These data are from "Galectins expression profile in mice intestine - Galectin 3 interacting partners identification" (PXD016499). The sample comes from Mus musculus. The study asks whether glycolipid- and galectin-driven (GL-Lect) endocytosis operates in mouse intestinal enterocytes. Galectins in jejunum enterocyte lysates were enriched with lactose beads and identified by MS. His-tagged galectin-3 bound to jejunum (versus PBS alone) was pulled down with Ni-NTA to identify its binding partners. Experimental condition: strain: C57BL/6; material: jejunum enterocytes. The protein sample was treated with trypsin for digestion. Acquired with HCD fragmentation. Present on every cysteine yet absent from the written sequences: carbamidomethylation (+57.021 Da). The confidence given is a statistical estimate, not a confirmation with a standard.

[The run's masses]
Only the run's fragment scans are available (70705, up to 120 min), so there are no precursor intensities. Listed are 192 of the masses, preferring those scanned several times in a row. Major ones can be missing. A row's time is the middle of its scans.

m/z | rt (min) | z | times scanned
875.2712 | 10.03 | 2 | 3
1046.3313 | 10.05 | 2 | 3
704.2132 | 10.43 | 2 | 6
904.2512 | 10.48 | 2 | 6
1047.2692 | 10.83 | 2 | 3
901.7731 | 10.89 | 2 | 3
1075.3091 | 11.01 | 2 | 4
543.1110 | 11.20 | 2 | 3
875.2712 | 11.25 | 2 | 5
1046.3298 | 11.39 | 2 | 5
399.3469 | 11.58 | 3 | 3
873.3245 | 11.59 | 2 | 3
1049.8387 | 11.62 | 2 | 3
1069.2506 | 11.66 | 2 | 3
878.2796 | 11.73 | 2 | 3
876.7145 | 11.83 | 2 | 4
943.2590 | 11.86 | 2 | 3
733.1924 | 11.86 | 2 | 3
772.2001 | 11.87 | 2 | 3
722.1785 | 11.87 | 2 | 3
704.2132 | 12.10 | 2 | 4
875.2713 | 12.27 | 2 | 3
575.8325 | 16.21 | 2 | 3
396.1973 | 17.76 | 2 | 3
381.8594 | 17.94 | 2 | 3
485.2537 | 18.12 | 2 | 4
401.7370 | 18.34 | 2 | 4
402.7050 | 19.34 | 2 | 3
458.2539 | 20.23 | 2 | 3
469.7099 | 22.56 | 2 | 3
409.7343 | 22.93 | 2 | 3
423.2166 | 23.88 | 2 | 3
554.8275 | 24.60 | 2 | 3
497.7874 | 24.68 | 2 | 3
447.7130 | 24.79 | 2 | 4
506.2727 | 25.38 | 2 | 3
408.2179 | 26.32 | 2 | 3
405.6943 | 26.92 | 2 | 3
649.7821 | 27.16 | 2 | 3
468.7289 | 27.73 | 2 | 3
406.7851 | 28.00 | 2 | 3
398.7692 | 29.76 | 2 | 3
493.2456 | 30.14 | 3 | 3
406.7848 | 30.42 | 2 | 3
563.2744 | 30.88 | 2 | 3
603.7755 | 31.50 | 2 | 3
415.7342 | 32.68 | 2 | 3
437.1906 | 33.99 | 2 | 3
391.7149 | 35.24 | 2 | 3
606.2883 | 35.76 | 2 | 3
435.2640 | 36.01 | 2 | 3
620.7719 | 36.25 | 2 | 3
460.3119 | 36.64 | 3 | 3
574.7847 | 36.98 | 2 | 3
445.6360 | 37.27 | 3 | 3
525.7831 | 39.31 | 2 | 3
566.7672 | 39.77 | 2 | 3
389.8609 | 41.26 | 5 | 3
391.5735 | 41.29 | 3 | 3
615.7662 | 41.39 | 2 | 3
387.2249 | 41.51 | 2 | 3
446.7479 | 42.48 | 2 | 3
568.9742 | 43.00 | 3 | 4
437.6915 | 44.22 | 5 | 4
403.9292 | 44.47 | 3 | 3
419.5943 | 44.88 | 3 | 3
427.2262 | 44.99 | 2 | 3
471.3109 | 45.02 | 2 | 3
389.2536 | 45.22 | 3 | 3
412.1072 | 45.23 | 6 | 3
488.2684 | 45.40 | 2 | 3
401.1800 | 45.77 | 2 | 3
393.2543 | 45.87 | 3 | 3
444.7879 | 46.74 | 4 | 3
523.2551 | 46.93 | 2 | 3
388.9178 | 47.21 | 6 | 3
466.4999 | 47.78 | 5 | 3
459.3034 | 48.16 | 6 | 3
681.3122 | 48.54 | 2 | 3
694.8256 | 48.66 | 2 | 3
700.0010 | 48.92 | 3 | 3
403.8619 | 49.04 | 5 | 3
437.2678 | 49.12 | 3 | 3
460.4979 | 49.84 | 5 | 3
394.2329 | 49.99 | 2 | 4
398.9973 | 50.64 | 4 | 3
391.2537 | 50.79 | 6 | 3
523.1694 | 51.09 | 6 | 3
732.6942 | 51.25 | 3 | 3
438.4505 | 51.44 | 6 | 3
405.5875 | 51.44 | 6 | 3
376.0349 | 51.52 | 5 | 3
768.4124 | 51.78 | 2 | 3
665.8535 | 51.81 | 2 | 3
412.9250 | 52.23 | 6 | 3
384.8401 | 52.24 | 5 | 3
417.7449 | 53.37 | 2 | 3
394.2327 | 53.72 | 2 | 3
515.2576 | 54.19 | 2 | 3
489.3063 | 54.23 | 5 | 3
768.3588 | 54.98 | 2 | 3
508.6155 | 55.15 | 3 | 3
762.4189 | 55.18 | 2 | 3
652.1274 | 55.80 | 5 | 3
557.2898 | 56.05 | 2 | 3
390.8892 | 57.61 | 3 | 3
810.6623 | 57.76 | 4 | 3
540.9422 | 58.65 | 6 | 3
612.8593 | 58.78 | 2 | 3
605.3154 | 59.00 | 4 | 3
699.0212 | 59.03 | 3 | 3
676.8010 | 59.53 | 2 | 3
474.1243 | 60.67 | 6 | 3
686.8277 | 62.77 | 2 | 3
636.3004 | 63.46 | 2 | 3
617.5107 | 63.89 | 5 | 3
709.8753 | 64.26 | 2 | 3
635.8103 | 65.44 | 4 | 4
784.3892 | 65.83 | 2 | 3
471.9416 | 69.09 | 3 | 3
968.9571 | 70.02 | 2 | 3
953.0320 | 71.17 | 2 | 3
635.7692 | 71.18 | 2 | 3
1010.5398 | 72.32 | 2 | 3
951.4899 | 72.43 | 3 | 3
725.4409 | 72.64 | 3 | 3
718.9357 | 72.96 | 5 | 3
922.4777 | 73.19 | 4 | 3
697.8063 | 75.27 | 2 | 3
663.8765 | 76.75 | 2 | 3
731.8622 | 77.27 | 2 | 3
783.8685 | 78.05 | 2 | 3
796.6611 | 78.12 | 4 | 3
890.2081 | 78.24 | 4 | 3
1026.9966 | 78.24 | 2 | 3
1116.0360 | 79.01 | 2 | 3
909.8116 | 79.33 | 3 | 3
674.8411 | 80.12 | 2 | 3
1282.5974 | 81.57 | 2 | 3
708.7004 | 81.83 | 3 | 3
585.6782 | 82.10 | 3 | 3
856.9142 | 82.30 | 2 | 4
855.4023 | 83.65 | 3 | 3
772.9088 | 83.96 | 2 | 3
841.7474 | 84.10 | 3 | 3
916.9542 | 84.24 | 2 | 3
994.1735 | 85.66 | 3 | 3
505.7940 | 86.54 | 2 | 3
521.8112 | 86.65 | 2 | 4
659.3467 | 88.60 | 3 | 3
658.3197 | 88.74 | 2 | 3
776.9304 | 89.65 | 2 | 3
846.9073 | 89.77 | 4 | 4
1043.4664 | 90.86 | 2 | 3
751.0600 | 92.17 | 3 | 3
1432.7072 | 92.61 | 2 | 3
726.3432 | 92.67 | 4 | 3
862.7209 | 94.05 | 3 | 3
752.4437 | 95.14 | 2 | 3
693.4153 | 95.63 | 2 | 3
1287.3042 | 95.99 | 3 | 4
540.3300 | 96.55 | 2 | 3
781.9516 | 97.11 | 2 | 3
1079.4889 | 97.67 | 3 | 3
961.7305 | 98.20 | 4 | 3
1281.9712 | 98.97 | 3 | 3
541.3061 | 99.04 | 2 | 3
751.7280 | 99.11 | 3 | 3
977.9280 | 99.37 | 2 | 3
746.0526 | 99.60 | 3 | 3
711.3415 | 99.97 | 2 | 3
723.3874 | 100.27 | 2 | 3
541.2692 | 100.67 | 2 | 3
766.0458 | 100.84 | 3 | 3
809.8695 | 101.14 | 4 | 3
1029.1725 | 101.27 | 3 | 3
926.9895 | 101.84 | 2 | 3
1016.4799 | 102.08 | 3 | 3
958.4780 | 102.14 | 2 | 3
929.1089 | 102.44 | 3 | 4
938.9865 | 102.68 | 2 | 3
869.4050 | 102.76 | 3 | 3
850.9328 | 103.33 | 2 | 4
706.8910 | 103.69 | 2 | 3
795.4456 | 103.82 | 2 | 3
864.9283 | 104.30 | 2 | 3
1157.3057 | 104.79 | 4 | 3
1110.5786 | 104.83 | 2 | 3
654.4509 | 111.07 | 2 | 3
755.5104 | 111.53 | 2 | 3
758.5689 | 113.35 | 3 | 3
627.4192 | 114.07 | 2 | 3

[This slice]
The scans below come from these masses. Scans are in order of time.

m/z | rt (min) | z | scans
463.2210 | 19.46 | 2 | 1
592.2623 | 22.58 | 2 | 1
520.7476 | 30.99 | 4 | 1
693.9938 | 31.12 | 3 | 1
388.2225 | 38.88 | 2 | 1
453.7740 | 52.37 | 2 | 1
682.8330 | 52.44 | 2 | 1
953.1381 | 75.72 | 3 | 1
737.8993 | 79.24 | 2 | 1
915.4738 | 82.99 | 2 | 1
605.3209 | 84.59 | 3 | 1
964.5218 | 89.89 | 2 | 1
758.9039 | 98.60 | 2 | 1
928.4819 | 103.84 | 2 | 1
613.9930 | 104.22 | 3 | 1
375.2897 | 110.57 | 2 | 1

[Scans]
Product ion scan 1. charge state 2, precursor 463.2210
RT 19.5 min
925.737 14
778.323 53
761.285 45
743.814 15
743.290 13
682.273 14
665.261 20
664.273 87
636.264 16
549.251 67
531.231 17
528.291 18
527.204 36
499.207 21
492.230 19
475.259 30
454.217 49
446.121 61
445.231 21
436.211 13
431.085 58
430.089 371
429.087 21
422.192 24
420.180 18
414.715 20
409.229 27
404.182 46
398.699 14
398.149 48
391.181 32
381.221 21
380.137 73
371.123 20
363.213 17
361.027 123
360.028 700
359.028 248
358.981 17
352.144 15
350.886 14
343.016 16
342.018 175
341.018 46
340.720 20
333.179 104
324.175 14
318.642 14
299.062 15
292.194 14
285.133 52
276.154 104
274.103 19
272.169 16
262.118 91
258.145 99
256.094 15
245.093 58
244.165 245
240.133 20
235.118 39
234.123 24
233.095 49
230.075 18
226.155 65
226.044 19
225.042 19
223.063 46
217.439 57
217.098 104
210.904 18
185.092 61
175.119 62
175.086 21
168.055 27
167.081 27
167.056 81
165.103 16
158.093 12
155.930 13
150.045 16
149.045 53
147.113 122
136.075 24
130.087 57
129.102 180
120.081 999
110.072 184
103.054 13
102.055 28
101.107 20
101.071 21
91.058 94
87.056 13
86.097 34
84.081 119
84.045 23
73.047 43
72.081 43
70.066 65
Annotation: 147.113 -> y1 +K, 244.165 -> y2 +P, 381.221 -> y3 +H, 528.291 -> y4 +F, 333.179 -> y5^2 +H, 398.699 -> y6^2 +M, 398.149 -> b3 +EMH, 682.273 -> b5 +FH, 129.102 -> y1-H2O, 130.087 -> y1-NH3, 226.155 -> y2-H2O, 363.213 -> y3-H2O, 380.137 -> b3-H2O, 527.204 -> b4-H2O, 102.055 -> a1, 233.095 -> a2, 454.217 -> precursor-H2O^2, 422.192 -> int HFH, 70.066 -> immonium P, 84.045 -> immonium E-H2O, 84.081 -> immonium K-NH3, 101.107 -> immonium K, 110.072 -> immonium H, 120.081 -> immonium F
Candidates: {"EMHFHPK": "confident, 99%"}
Probable second peptide in the scan: FNDGTDEK/2 at m/z 463.20, with 262.118 -> b2, 276.154 -> y2, 391.181 -> y3, 492.230 -> y4, 549.251 -> y5, 664.273 -> y6, 778.323 -> y7

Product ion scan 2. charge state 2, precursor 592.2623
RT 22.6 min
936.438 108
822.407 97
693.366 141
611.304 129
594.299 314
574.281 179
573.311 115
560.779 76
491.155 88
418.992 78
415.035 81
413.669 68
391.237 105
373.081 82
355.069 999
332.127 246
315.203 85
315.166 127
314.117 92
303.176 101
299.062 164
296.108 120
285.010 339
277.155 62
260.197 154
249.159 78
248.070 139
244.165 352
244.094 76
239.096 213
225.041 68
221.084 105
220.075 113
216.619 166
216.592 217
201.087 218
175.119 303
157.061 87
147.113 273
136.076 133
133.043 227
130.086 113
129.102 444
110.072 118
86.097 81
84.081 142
Annotation: 175.119 -> y1 +R, 303.176 -> y2 +Q, 594.299 -> y4 +YQ, 693.366 -> y5 +V, 822.407 -> y6 +E, 248.070 -> b2 +CS, 491.155 -> b4 +NE, 133.043 -> a1, 220.075 -> a2, 136.076 -> immonium Y
Candidates: {"CSNEVYQQR": "confident, 99%"}

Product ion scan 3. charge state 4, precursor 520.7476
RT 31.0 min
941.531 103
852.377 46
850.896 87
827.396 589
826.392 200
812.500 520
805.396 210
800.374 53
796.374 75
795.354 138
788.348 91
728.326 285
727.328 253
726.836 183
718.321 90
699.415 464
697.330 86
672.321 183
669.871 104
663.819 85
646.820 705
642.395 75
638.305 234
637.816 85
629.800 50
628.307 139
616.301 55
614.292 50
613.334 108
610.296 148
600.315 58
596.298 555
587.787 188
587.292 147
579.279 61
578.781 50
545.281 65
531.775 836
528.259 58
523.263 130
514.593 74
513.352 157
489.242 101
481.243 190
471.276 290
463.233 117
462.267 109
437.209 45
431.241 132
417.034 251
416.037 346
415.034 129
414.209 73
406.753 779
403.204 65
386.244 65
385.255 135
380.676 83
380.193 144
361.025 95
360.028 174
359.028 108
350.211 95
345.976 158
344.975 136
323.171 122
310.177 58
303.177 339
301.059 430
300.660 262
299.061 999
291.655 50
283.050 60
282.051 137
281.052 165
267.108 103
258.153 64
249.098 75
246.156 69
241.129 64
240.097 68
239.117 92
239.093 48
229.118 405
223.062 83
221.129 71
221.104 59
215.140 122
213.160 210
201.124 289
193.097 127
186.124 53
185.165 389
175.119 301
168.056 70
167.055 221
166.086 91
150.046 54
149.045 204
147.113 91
Annotation: 175.119 -> y1 +R, 246.156 -> y2 +A, 303.177 -> y3 +G, 431.241 -> y4 +Q, 545.281 -> y5 +N, 805.396 -> y7 +PY, 403.204 -> y7^2, 531.775 -> y9^2 +TR, 596.298 -> y10^2 +E, 646.820 -> y11^2 +T, 726.836 -> y12^2 +C, 800.374 -> y13^2 +F, 850.896 -> y14^2 +T, 380.193 -> b3 +LEH, 481.243 -> b4 +T, 628.307 -> b5 +F, 788.348 -> b6 +C, 414.209 -> y4-NH3, 528.259 -> y5-NH3, 523.263 -> y9-NH3^2, 587.292 -> y10-H2O^2, 587.787 -> y10-NH3^2, 637.816 -> y11-H2O^2, 718.321 -> y12-NH3^2, 463.233 -> b4-H2O, 610.296 -> b5-H2O, 215.140 -> a2, 600.315 -> a5
Candidates: {"LEHTFCTETRPYNQGAR": "confident, 99%"}
Probable second peptide in the scan: VELGEKPLR/2 at m/z 520.81, with 229.118 -> b2, 385.255 -> y3, 513.352 -> y4, 642.395 -> y5, 699.415 -> y6, 812.500 -> y7

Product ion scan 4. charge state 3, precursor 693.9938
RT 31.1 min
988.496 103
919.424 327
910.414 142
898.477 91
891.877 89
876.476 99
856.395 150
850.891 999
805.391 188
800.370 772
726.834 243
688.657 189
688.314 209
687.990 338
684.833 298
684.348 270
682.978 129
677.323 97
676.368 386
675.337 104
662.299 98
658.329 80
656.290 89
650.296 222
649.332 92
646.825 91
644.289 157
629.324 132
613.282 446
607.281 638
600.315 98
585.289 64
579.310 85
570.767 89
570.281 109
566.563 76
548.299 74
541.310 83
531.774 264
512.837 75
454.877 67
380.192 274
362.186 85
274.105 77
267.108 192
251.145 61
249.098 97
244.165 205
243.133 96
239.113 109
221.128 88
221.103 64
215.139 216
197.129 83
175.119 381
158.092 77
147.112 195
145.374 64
The same neutral mass as scan 3, at another charge and at about the same time. The peaks in common include scan 3's b3, y1, y7, y9^2, y11^2, y12^2, y13^2 and y14^2.
Annotation: 175.119 -> y1 +R, 805.391 -> y7, 531.774 -> y9^2 +TR, 646.825 -> y11^2 +TE, 726.834 -> y12^2 +C, 800.370 -> y13^2 +F, 850.891 -> y14^2 +T, 919.424 -> y15^2 +H, 613.282 -> y15^3, 243.133 -> b2 +LE, 380.192 -> b3 +H, 158.092 -> y1-NH3, 910.414 -> y15-H2O^2, 215.139 -> a2, 687.990 -> precursor-H2O^3, 688.314 -> precursor-NH3^3, 221.103 -> int HT-H2O, 239.113 -> int HT, 249.098 -> int EH-H2O, 267.108 -> int EH
Candidates: {"LEHTFCTETRPYNQGAR": "confident, 99%"}

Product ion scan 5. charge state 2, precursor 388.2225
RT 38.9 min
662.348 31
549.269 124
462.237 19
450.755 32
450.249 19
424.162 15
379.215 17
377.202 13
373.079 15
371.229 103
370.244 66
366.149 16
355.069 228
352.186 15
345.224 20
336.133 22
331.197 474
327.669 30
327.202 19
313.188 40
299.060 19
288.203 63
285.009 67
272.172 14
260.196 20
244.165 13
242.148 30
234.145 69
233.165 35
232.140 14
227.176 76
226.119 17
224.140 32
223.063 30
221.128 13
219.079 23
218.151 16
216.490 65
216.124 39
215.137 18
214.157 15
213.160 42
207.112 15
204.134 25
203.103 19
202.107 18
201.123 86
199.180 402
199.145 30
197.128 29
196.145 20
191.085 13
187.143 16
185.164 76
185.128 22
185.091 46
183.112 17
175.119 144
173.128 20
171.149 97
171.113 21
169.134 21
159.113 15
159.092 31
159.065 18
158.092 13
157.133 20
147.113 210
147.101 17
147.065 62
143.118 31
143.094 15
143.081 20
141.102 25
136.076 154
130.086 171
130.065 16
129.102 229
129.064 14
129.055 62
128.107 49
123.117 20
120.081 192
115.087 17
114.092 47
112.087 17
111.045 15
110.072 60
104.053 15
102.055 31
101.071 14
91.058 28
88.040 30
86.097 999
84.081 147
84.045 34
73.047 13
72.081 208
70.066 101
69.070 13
Annotation: 147.113 -> y1 +K, 234.145 -> y2 +S, 331.197 -> y3 +P, 462.237 -> y4 +M, 549.269 -> y5 +S, 662.348 -> y6 +L, 227.176 -> b2 +LL, 129.102 -> y1-H2O, 130.086 -> y1-NH3, 313.188 -> y3-H2O, 199.180 -> a2, 379.215 -> precursor-H2O^2, 173.128 -> int LS-CO, 183.112 -> int LS-H2O, 185.091 -> int PS, 191.085 -> int SM-CO, 201.123 -> int LS, 219.079 -> int SM, 70.066 -> immonium P, 84.081 -> immonium K-NH3, 86.097 -> immonium L/I, 104.053 -> immonium M
Candidates: {"LLSMPSK": "confident, 99%"}

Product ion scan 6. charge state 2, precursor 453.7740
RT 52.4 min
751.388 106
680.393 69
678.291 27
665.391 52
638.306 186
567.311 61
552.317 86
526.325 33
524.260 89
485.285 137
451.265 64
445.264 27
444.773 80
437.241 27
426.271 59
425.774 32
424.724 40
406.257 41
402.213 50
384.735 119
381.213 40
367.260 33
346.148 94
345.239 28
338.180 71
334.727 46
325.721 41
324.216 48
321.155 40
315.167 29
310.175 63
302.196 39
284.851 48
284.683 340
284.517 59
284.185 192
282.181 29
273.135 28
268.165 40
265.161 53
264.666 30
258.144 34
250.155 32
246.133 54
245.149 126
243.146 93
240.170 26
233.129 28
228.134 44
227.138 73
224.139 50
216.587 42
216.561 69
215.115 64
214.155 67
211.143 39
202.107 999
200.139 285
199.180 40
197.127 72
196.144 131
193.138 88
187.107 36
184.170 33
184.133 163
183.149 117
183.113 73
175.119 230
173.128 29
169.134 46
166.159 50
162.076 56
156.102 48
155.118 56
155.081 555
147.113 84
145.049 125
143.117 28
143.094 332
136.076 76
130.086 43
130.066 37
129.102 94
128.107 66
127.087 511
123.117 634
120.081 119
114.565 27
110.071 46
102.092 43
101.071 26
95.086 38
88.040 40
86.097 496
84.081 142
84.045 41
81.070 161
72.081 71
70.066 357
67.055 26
Annotation: 175.119 -> y1 +R, 451.265 -> y3 +YI, 552.317 -> y4 +T, 665.391 -> y5 +L, 224.139 -> b2-H2O, 101.071 -> a1, 214.155 -> a2, 444.773 -> precursor-H2O^2, 445.264 -> precursor-NH3^2, 84.045 -> immonium Q-NH3, 86.097 -> immonium L/I, 136.076 -> immonium Y
Candidates: {"QLLTYIR": "possible, 40%", "LLQTLYR": "unlikely, 15%"}
Different peptides fit this precursor.
Probable second peptide in the scan: GPLNWYR/2 at m/z 453.23, with 155.081 -> b2, 268.165 -> b3, 338.180 -> y2, 524.260 -> y3, 638.306 -> y4, 751.388 -> y5

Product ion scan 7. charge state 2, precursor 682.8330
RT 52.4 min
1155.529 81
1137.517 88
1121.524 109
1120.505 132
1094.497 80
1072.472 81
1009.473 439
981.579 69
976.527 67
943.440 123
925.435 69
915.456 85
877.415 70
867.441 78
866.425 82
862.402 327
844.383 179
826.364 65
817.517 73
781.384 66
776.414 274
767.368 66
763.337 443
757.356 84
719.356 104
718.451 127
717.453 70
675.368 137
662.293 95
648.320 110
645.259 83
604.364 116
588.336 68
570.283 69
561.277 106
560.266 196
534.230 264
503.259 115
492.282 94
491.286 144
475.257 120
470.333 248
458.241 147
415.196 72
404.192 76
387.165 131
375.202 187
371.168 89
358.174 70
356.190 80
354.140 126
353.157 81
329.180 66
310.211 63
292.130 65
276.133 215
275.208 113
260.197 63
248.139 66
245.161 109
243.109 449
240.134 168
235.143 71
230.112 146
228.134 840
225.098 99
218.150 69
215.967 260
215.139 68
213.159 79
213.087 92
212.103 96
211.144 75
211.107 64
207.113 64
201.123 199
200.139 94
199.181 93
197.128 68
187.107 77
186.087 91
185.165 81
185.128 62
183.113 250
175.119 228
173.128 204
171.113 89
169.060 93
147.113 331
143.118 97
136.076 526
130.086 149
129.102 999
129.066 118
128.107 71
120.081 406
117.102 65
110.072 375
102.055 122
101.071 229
Annotation: 243.109 -> y2 +HS, 371.168 -> y3 +Q, 534.230 -> y4 +Y, 662.293 -> y5 +Q, 763.337 -> y6 +T, 862.402 -> y7 +V, 1009.473 -> y8 +F, 129.066 -> b2 +GA, 228.134 -> b3 +V, 356.190 -> b4 +Q, 503.259 -> b5 +F, 225.098 -> y2-H2O, 353.157 -> y3-H2O, 354.140 -> y3-NH3, 645.259 -> y5-NH3, 1120.505 -> y9-NH3, 560.266 -> y9-H2O^2, 101.071 -> a2, 200.139 -> a3, 329.180 -> int VTQ, 375.202 -> int VQF, 110.072 -> immonium H, 120.081 -> immonium F, 136.076 -> immonium Y
Candidates: {"GAVQFVTQYQHS": "confident, 99%"}

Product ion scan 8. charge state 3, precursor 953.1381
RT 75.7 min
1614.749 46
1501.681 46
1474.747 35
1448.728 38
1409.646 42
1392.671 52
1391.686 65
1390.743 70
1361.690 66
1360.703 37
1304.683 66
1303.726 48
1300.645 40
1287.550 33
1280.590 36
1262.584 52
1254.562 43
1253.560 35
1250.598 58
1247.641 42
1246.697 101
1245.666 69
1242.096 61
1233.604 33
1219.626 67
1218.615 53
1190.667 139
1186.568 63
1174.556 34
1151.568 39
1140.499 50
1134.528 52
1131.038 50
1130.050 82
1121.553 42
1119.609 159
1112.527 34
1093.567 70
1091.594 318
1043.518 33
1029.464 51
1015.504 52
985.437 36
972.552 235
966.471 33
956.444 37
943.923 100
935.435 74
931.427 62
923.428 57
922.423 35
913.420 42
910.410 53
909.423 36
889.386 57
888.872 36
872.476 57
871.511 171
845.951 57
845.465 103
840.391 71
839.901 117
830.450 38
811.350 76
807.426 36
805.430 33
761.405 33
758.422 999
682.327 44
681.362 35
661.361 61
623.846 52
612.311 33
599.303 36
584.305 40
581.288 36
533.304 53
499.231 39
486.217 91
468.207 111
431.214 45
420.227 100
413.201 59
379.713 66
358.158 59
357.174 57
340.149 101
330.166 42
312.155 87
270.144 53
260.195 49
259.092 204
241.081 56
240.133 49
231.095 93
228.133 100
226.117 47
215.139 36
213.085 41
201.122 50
Annotation: 260.195 -> y2 +LK, 420.227 -> y3 +C, 533.304 -> y4 +L, 661.361 -> y6 +GA, 758.422 -> y7 +P, 379.713 -> y7^2, 871.511 -> y8 +L, 972.552 -> y9 +T, 1119.609 -> y10 +F, 1304.683 -> y12 +GQ, 1448.728 -> y14 +GS, 1130.050 -> y21^2, 1250.598 -> y23^2 +QI, 259.092 -> b2 +EE, 358.158 -> b3 +V, 486.217 -> b4 +Q, 599.303 -> b5 +I, 1280.590 -> b11, 1409.646 -> b12 +E, 1121.553 -> y21-NH3^2, 1242.096 -> y23-NH3^2, 241.081 -> b2-H2O, 340.149 -> b3-H2O, 468.207 -> b4-H2O, 581.288 -> b5-H2O, 682.327 -> b6-H2O, 1134.528 -> b10-H2O, 1262.584 -> b11-H2O, 985.437 -> b18-NH3^2, 231.095 -> a2, 330.166 -> a3, 215.139 -> int IT, 226.117 -> int PGA, 228.133 -> int VQ, 357.174 -> int EVQ, 499.231 -> int PGALC, 612.311 -> int PGALCL
Candidates: {"EEVQITEVHSQEGSGQFTLPGALCLK": "confident, 99%"}

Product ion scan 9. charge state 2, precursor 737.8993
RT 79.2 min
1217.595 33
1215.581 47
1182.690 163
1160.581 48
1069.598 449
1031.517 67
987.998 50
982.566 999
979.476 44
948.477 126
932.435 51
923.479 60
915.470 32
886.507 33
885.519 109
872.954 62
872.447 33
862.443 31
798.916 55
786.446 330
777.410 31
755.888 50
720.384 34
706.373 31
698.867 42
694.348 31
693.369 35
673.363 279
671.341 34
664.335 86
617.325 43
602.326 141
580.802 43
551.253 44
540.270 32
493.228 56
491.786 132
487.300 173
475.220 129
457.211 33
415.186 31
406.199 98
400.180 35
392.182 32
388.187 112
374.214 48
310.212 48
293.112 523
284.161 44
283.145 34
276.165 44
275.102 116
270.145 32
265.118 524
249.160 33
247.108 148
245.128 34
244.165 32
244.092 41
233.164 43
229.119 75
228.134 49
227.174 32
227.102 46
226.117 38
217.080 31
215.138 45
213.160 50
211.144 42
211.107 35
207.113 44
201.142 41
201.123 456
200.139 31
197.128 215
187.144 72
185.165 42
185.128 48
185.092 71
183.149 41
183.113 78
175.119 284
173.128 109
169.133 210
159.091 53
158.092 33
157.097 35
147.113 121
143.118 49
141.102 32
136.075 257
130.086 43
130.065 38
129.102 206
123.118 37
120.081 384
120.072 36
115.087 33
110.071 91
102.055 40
Annotation: 175.119 -> y1 +R, 374.214 -> y3 +AQ, 487.300 -> y4 +L, 602.326 -> y5 +D, 673.363 -> y6 +A, 786.446 -> y7 +L, 885.519 -> y8 +V, 982.566 -> y9 +P, 491.786 -> y9^2, 1069.598 -> y10 +S, 1182.690 -> y11 +L, 293.112 -> b2 +EY, 406.199 -> b3 +L, 493.228 -> b4 +S, 158.092 -> y1-NH3, 275.102 -> b2-H2O, 388.187 -> b3-H2O, 475.220 -> b4-H2O, 671.341 -> b6-H2O, 102.055 -> a1, 265.118 -> a2, 157.097 -> int SP-CO, 169.133 -> int PV-CO, 173.128 -> int LS-CO, 183.113 -> int LS-H2O, 185.092 -> int SP, 185.128 -> int LA, 185.165 -> int VL-CO, 197.128 -> int PV, 201.123 -> int LS, 213.160 -> int VL, 229.119 -> int DL, 284.161 -> int SPV, 310.212 -> int PVL, 136.075 -> immonium Y
Candidates: {"EYLSPVLADLAQR": "confident, 99%"}

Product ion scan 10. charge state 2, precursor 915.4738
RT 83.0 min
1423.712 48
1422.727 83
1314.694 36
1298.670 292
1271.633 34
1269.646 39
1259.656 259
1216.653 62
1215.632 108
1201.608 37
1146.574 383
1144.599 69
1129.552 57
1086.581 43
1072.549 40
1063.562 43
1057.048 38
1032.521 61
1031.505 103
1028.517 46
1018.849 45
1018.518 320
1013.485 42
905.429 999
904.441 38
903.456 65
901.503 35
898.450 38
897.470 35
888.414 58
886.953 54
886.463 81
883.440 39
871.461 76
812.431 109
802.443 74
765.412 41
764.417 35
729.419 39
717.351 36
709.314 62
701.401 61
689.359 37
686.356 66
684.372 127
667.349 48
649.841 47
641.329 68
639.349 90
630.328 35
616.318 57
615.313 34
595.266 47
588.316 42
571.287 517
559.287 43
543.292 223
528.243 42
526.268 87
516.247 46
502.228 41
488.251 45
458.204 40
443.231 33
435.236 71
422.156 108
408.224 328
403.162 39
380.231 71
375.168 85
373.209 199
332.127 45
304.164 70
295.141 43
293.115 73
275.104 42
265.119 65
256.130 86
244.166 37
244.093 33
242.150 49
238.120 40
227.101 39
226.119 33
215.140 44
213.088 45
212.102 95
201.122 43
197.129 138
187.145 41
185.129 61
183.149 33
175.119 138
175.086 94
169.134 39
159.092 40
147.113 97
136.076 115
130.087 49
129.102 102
Annotation: 147.113 -> y1 +K, 373.209 -> y3 +PE, 559.287 -> y4 +W, 630.328 -> y5 +A, 717.351 -> y6 +S, 903.456 -> y8 +SV, 1031.505 -> y9 +Q, 1144.599 -> y10 +I, 1215.632 -> y11 +A, 1314.694 -> y12 +V, 185.129 -> b2 +LA, 516.247 -> b4 +EW(ox), 615.313 -> b5 +V, 686.356 -> b6 +A, 129.102 -> y1-H2O, 130.087 -> y1-NH3, 443.231 -> y8-H2O^2, 488.251 -> a4, 159.092 -> immonium W
Candidates: {"LAEW(ox)VAIQSVSAWPEK": "possible, 40%"}

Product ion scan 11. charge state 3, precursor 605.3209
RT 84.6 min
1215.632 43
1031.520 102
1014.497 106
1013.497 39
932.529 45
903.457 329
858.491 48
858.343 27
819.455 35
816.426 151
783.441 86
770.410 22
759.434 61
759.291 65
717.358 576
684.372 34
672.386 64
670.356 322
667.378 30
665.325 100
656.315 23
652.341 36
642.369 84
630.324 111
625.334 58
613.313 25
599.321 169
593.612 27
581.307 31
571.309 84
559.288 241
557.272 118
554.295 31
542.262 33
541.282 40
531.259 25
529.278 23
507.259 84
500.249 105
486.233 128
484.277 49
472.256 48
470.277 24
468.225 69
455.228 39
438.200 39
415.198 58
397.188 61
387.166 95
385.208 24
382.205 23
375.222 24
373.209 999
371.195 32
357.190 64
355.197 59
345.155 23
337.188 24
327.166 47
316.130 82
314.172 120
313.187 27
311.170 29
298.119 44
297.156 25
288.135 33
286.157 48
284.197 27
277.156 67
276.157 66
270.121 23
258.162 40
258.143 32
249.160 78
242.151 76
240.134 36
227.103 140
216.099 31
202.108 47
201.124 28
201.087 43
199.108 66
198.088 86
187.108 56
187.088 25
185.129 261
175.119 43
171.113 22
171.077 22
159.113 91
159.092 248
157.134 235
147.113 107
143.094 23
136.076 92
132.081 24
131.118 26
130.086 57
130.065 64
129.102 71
Annotation: 147.113 -> y1 +K, 276.157 -> y2 +E, 373.209 -> y3 +P, 187.108 -> y3^2, 559.288 -> y4 +W, 630.324 -> y5 +A, 717.358 -> y6 +S, 816.426 -> y7 +V, 903.457 -> y8 +S, 1031.520 -> y9 +Q, 1215.632 -> y11 +AI, 185.129 -> b2 +LA, 314.172 -> b3 +E, 500.249 -> b4 +W, 599.321 -> b5 +V, 670.356 -> b6 +A, 783.441 -> b7 +I, 129.102 -> y1-H2O, 130.086 -> y1-NH3, 258.143 -> y2-H2O, 355.197 -> y3-H2O, 541.282 -> y4-H2O, 542.262 -> y4-NH3, 1013.497 -> y9-H2O, 1014.497 -> y9-NH3, 507.259 -> y9-H2O^2, 581.307 -> b5-H2O, 652.341 -> b6-H2O, 157.134 -> a2, 472.256 -> a4, 171.113 -> int VA, 198.088 -> int QS-H2O, 199.108 -> int PE-CO, 201.087 -> int AE, 216.099 -> int QS, 227.103 -> int PE, 242.151 -> int IQ, 258.162 -> int WV-CO, 284.197 -> int VAI, 286.157 -> int WV, 288.135 -> int EW-CO, 298.119 -> int EW-H2O, 313.187 -> int AIQ, 316.130 -> int EW, 345.155 -> int SAW, 387.166 -> int AEW, 397.188 -> int EWV-H2O, 415.198 -> int EWV, 470.277 -> int WVAI, 486.233 -> int AEWV, 159.092 -> immonium W
Candidates: {"LAEWVAIQSVSAWPEK": "confident, 99%"}

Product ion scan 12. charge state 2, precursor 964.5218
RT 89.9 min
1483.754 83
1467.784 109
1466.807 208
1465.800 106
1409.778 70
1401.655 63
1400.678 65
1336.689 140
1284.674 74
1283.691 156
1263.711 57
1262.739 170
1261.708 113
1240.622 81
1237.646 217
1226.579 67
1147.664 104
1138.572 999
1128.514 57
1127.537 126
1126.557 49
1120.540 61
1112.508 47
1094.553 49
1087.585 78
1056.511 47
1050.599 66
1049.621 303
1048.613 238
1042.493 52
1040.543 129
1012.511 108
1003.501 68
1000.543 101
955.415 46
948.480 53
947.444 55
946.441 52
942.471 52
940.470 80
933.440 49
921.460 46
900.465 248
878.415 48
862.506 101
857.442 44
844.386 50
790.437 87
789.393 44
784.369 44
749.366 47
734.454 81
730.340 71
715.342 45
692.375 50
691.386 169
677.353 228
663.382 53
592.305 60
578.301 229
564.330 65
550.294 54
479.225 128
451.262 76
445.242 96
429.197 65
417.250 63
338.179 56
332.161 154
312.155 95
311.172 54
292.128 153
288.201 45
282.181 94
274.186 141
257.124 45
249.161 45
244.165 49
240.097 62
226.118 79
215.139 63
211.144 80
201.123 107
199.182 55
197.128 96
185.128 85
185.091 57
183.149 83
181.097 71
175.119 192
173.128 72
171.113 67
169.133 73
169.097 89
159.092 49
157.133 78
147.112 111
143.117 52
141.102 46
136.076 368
Annotation: 175.119 -> y1 +R, 274.186 -> y2 +V, 730.340 -> y6, 940.470 -> y8 +PL, 1138.572 -> y10 +PT, 1237.646 -> y11 +V, 1336.689 -> y12 +V, 1483.754 -> y13 +F, 211.144 -> b2 +LP, 282.181 -> b3 +A, 445.242 -> b4 +Y, 592.305 -> b5 +F, 691.386 -> b6 +V, 790.437 -> b7 +V, 183.149 -> a2, 417.250 -> a4, 663.382 -> a6, 332.161 -> int PAY, 479.225 -> int PAYF, 136.076 -> immonium Y
Candidates: {"LPAYFVVPTPLPEDDVR": "probable, 90%"}

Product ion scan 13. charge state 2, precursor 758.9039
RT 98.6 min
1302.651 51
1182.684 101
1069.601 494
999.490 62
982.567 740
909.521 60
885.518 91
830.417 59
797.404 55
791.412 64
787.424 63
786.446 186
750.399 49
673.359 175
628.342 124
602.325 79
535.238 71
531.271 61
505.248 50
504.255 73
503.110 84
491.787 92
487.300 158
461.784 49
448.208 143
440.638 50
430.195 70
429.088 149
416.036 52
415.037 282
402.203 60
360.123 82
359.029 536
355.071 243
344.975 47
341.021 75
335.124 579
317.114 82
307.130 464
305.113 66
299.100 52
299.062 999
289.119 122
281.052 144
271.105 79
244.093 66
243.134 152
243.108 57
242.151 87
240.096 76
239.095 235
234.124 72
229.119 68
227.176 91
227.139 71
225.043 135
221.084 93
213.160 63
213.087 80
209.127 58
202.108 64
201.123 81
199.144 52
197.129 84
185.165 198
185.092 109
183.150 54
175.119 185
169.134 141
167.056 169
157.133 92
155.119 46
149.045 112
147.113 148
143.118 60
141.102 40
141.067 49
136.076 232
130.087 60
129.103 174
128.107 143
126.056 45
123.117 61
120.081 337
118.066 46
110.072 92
Against scan 9, the neutral mass is about 42.01 Da heavier. The peaks in common include that scan's y5, y6, y7, y8, y9, y9^2, y10 and y11. Moved by the same mass: that scan's b2 to 335.124, b3 to 448.208, b4 to 535.238.
Annotation: 175.119 -> y1 +R, 487.300 -> y4 +LAQ, 602.325 -> y5 +D, 673.359 -> y6 +A, 786.446 -> y7 +L, 885.518 -> y8 +V, 982.567 -> y9 +P, 491.787 -> y9^2, 1069.601 -> y10 +S, 1182.684 -> y11 +L, 335.124 -> b2 +(ac)-EY, 448.208 -> b3 +L, 535.238 -> b4 +S, 317.114 -> b2-H2O, 430.195 -> b3-H2O, 307.130 -> a2, 136.076 -> immonium Y
Candidates: {"(ac)-EYLSPVLADLAQR": "likely, 80%"}

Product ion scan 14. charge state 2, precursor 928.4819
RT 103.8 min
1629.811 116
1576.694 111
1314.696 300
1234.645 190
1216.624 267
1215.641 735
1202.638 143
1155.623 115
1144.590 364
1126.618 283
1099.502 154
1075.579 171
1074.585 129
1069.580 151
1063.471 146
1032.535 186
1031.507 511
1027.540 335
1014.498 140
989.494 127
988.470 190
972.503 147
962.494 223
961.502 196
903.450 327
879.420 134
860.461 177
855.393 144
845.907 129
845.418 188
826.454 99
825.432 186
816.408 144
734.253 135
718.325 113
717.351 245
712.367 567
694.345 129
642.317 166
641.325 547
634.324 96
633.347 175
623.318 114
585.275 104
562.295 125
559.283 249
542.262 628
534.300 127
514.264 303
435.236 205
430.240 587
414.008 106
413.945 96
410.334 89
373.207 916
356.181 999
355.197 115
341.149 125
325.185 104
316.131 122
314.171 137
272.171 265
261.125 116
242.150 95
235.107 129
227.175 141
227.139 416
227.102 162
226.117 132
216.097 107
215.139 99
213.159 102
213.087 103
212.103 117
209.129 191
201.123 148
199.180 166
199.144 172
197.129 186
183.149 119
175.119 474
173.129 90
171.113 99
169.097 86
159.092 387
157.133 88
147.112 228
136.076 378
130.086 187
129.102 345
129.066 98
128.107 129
Against scan 11, this peptide measures about 42.01 Da heavier. The peaks in common include that scan's y1, y3, y4, y6, y7, y8, y9 and y11. Moved by the same mass: scan 11's b2 to 227.139, b3 to 356.181, b4 to 542.262, b5 to 641.325, b6 to 712.367.
Annotation: 147.112 -> y1 +K, 373.207 -> y3 +PE, 559.283 -> y4 +W, 717.351 -> y6 +SA, 816.408 -> y7 +V, 903.450 -> y8 +S, 1031.507 -> y9 +Q, 1144.590 -> y10 +I, 1215.641 -> y11 +A, 1314.696 -> y12 +V, 1629.811 -> y14 +EW, 227.139 -> b2 +(ac)-LA, 356.181 -> b3 +E, 542.262 -> b4 +W, 641.325 -> b5 +V, 712.367 -> b6 +A, 825.432 -> b7 +I, 129.102 -> y1-H2O, 130.086 -> y1-NH3, 355.197 -> y3-H2O, 1014.498 -> y9-NH3, 209.129 -> b2-H2O, 623.318 -> b5-H2O, 694.345 -> b6-H2O, 128.107 -> a1, 199.144 -> a2, 514.264 -> a4, 171.113 -> int VA, 216.097 -> int QS, 227.102 -> int PE, 242.150 -> int IQ, 159.092 -> immonium W
Candidates: {"(ac)-LAEWVAIQSVSAWPEK": "probable, 85%"}

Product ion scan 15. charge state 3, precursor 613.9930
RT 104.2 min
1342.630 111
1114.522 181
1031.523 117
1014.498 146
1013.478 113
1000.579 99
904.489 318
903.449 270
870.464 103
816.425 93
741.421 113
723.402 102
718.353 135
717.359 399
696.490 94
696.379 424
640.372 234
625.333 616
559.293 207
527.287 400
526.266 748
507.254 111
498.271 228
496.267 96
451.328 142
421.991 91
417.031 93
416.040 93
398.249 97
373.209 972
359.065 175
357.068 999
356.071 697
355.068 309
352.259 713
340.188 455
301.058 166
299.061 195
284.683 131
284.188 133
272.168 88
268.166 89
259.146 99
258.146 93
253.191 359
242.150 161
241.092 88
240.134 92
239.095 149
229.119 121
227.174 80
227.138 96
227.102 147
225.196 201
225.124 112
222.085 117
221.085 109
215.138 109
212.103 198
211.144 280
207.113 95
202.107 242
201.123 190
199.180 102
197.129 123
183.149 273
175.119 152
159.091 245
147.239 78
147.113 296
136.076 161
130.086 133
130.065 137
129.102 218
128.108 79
Compared with scan 11, this peptide measures about 26.02 Da heavier. Shared peaks include scan 11's y1, y3, y4, y6, y7, y8 and y9. Moved by the same mass: scan 11's b2 to 211.144, b3 to 340.188, b4 to 526.266, b5 to 625.333, b6 to 696.379.
Annotation: 147.113 -> y1 +K, 373.209 -> y3 +PE, 559.293 -> y4 +W, 717.359 -> y6 +SA, 816.425 -> y7 +V, 903.449 -> y8 +S, 1031.523 -> y9 +Q, 211.144 -> b2 +(+26)-LA, 340.188 -> b3 +E, 526.266 -> b4 +W, 625.333 -> b5 +V, 696.379 -> b6 +A, 129.102 -> y1-H2O, 130.086 -> y1-NH3, 258.146 -> y2-H2O, 1014.498 -> y9-NH3, 507.254 -> y9-H2O^2, 183.149 -> a2, 498.271 -> a4, 159.091 -> immonium W
Candidates: {"(+26)-LAEWVAIQSVSAWPEK": "probable, 90%"}

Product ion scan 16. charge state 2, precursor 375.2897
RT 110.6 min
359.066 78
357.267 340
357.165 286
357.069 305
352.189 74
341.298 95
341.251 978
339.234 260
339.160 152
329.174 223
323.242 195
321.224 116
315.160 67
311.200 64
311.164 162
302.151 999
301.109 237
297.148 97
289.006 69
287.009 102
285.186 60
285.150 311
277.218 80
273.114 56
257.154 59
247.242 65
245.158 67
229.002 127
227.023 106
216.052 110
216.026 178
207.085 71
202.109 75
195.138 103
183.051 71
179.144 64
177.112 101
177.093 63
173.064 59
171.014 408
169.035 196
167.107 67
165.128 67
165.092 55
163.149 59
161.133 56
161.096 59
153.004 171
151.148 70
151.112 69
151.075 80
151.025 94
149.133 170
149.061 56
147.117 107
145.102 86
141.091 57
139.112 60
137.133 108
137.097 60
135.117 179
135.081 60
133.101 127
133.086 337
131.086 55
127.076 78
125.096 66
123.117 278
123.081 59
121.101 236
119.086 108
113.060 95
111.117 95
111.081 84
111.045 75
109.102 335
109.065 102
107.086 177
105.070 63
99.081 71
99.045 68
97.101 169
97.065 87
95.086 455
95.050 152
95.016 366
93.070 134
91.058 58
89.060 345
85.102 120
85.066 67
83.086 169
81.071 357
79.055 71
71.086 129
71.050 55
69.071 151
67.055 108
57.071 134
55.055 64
Annotation: none made
Candidates: unknown

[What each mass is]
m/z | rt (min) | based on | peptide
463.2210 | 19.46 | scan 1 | EMHFHPK
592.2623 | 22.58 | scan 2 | CSNEVYQQR
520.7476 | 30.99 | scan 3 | LEHTFCTETRPYNQGAR
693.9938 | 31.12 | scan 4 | LEHTFCTETRPYNQGAR
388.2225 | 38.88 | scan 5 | LLSMPSK
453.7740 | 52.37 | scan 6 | QLLTYIR (only a guess)
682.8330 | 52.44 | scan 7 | GAVQFVTQYQHS
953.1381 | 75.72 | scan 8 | EEVQITEVHSQEGSGQFTLPGALCLK
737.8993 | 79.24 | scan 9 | EYLSPVLADLAQR
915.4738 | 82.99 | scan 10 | LAEW(ox)VAIQSVSAWPEK (only a guess)
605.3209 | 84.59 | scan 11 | LAEWVAIQSVSAWPEK
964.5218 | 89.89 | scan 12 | LPAYFVVPTPLPEDDVR
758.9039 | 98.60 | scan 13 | (ac)-EYLSPVLADLAQR (uncertain)
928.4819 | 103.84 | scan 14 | (ac)-LAEWVAIQSVSAWPEK
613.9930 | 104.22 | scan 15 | (+26)-LAEWVAIQSVSAWPEK
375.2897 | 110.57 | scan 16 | unknown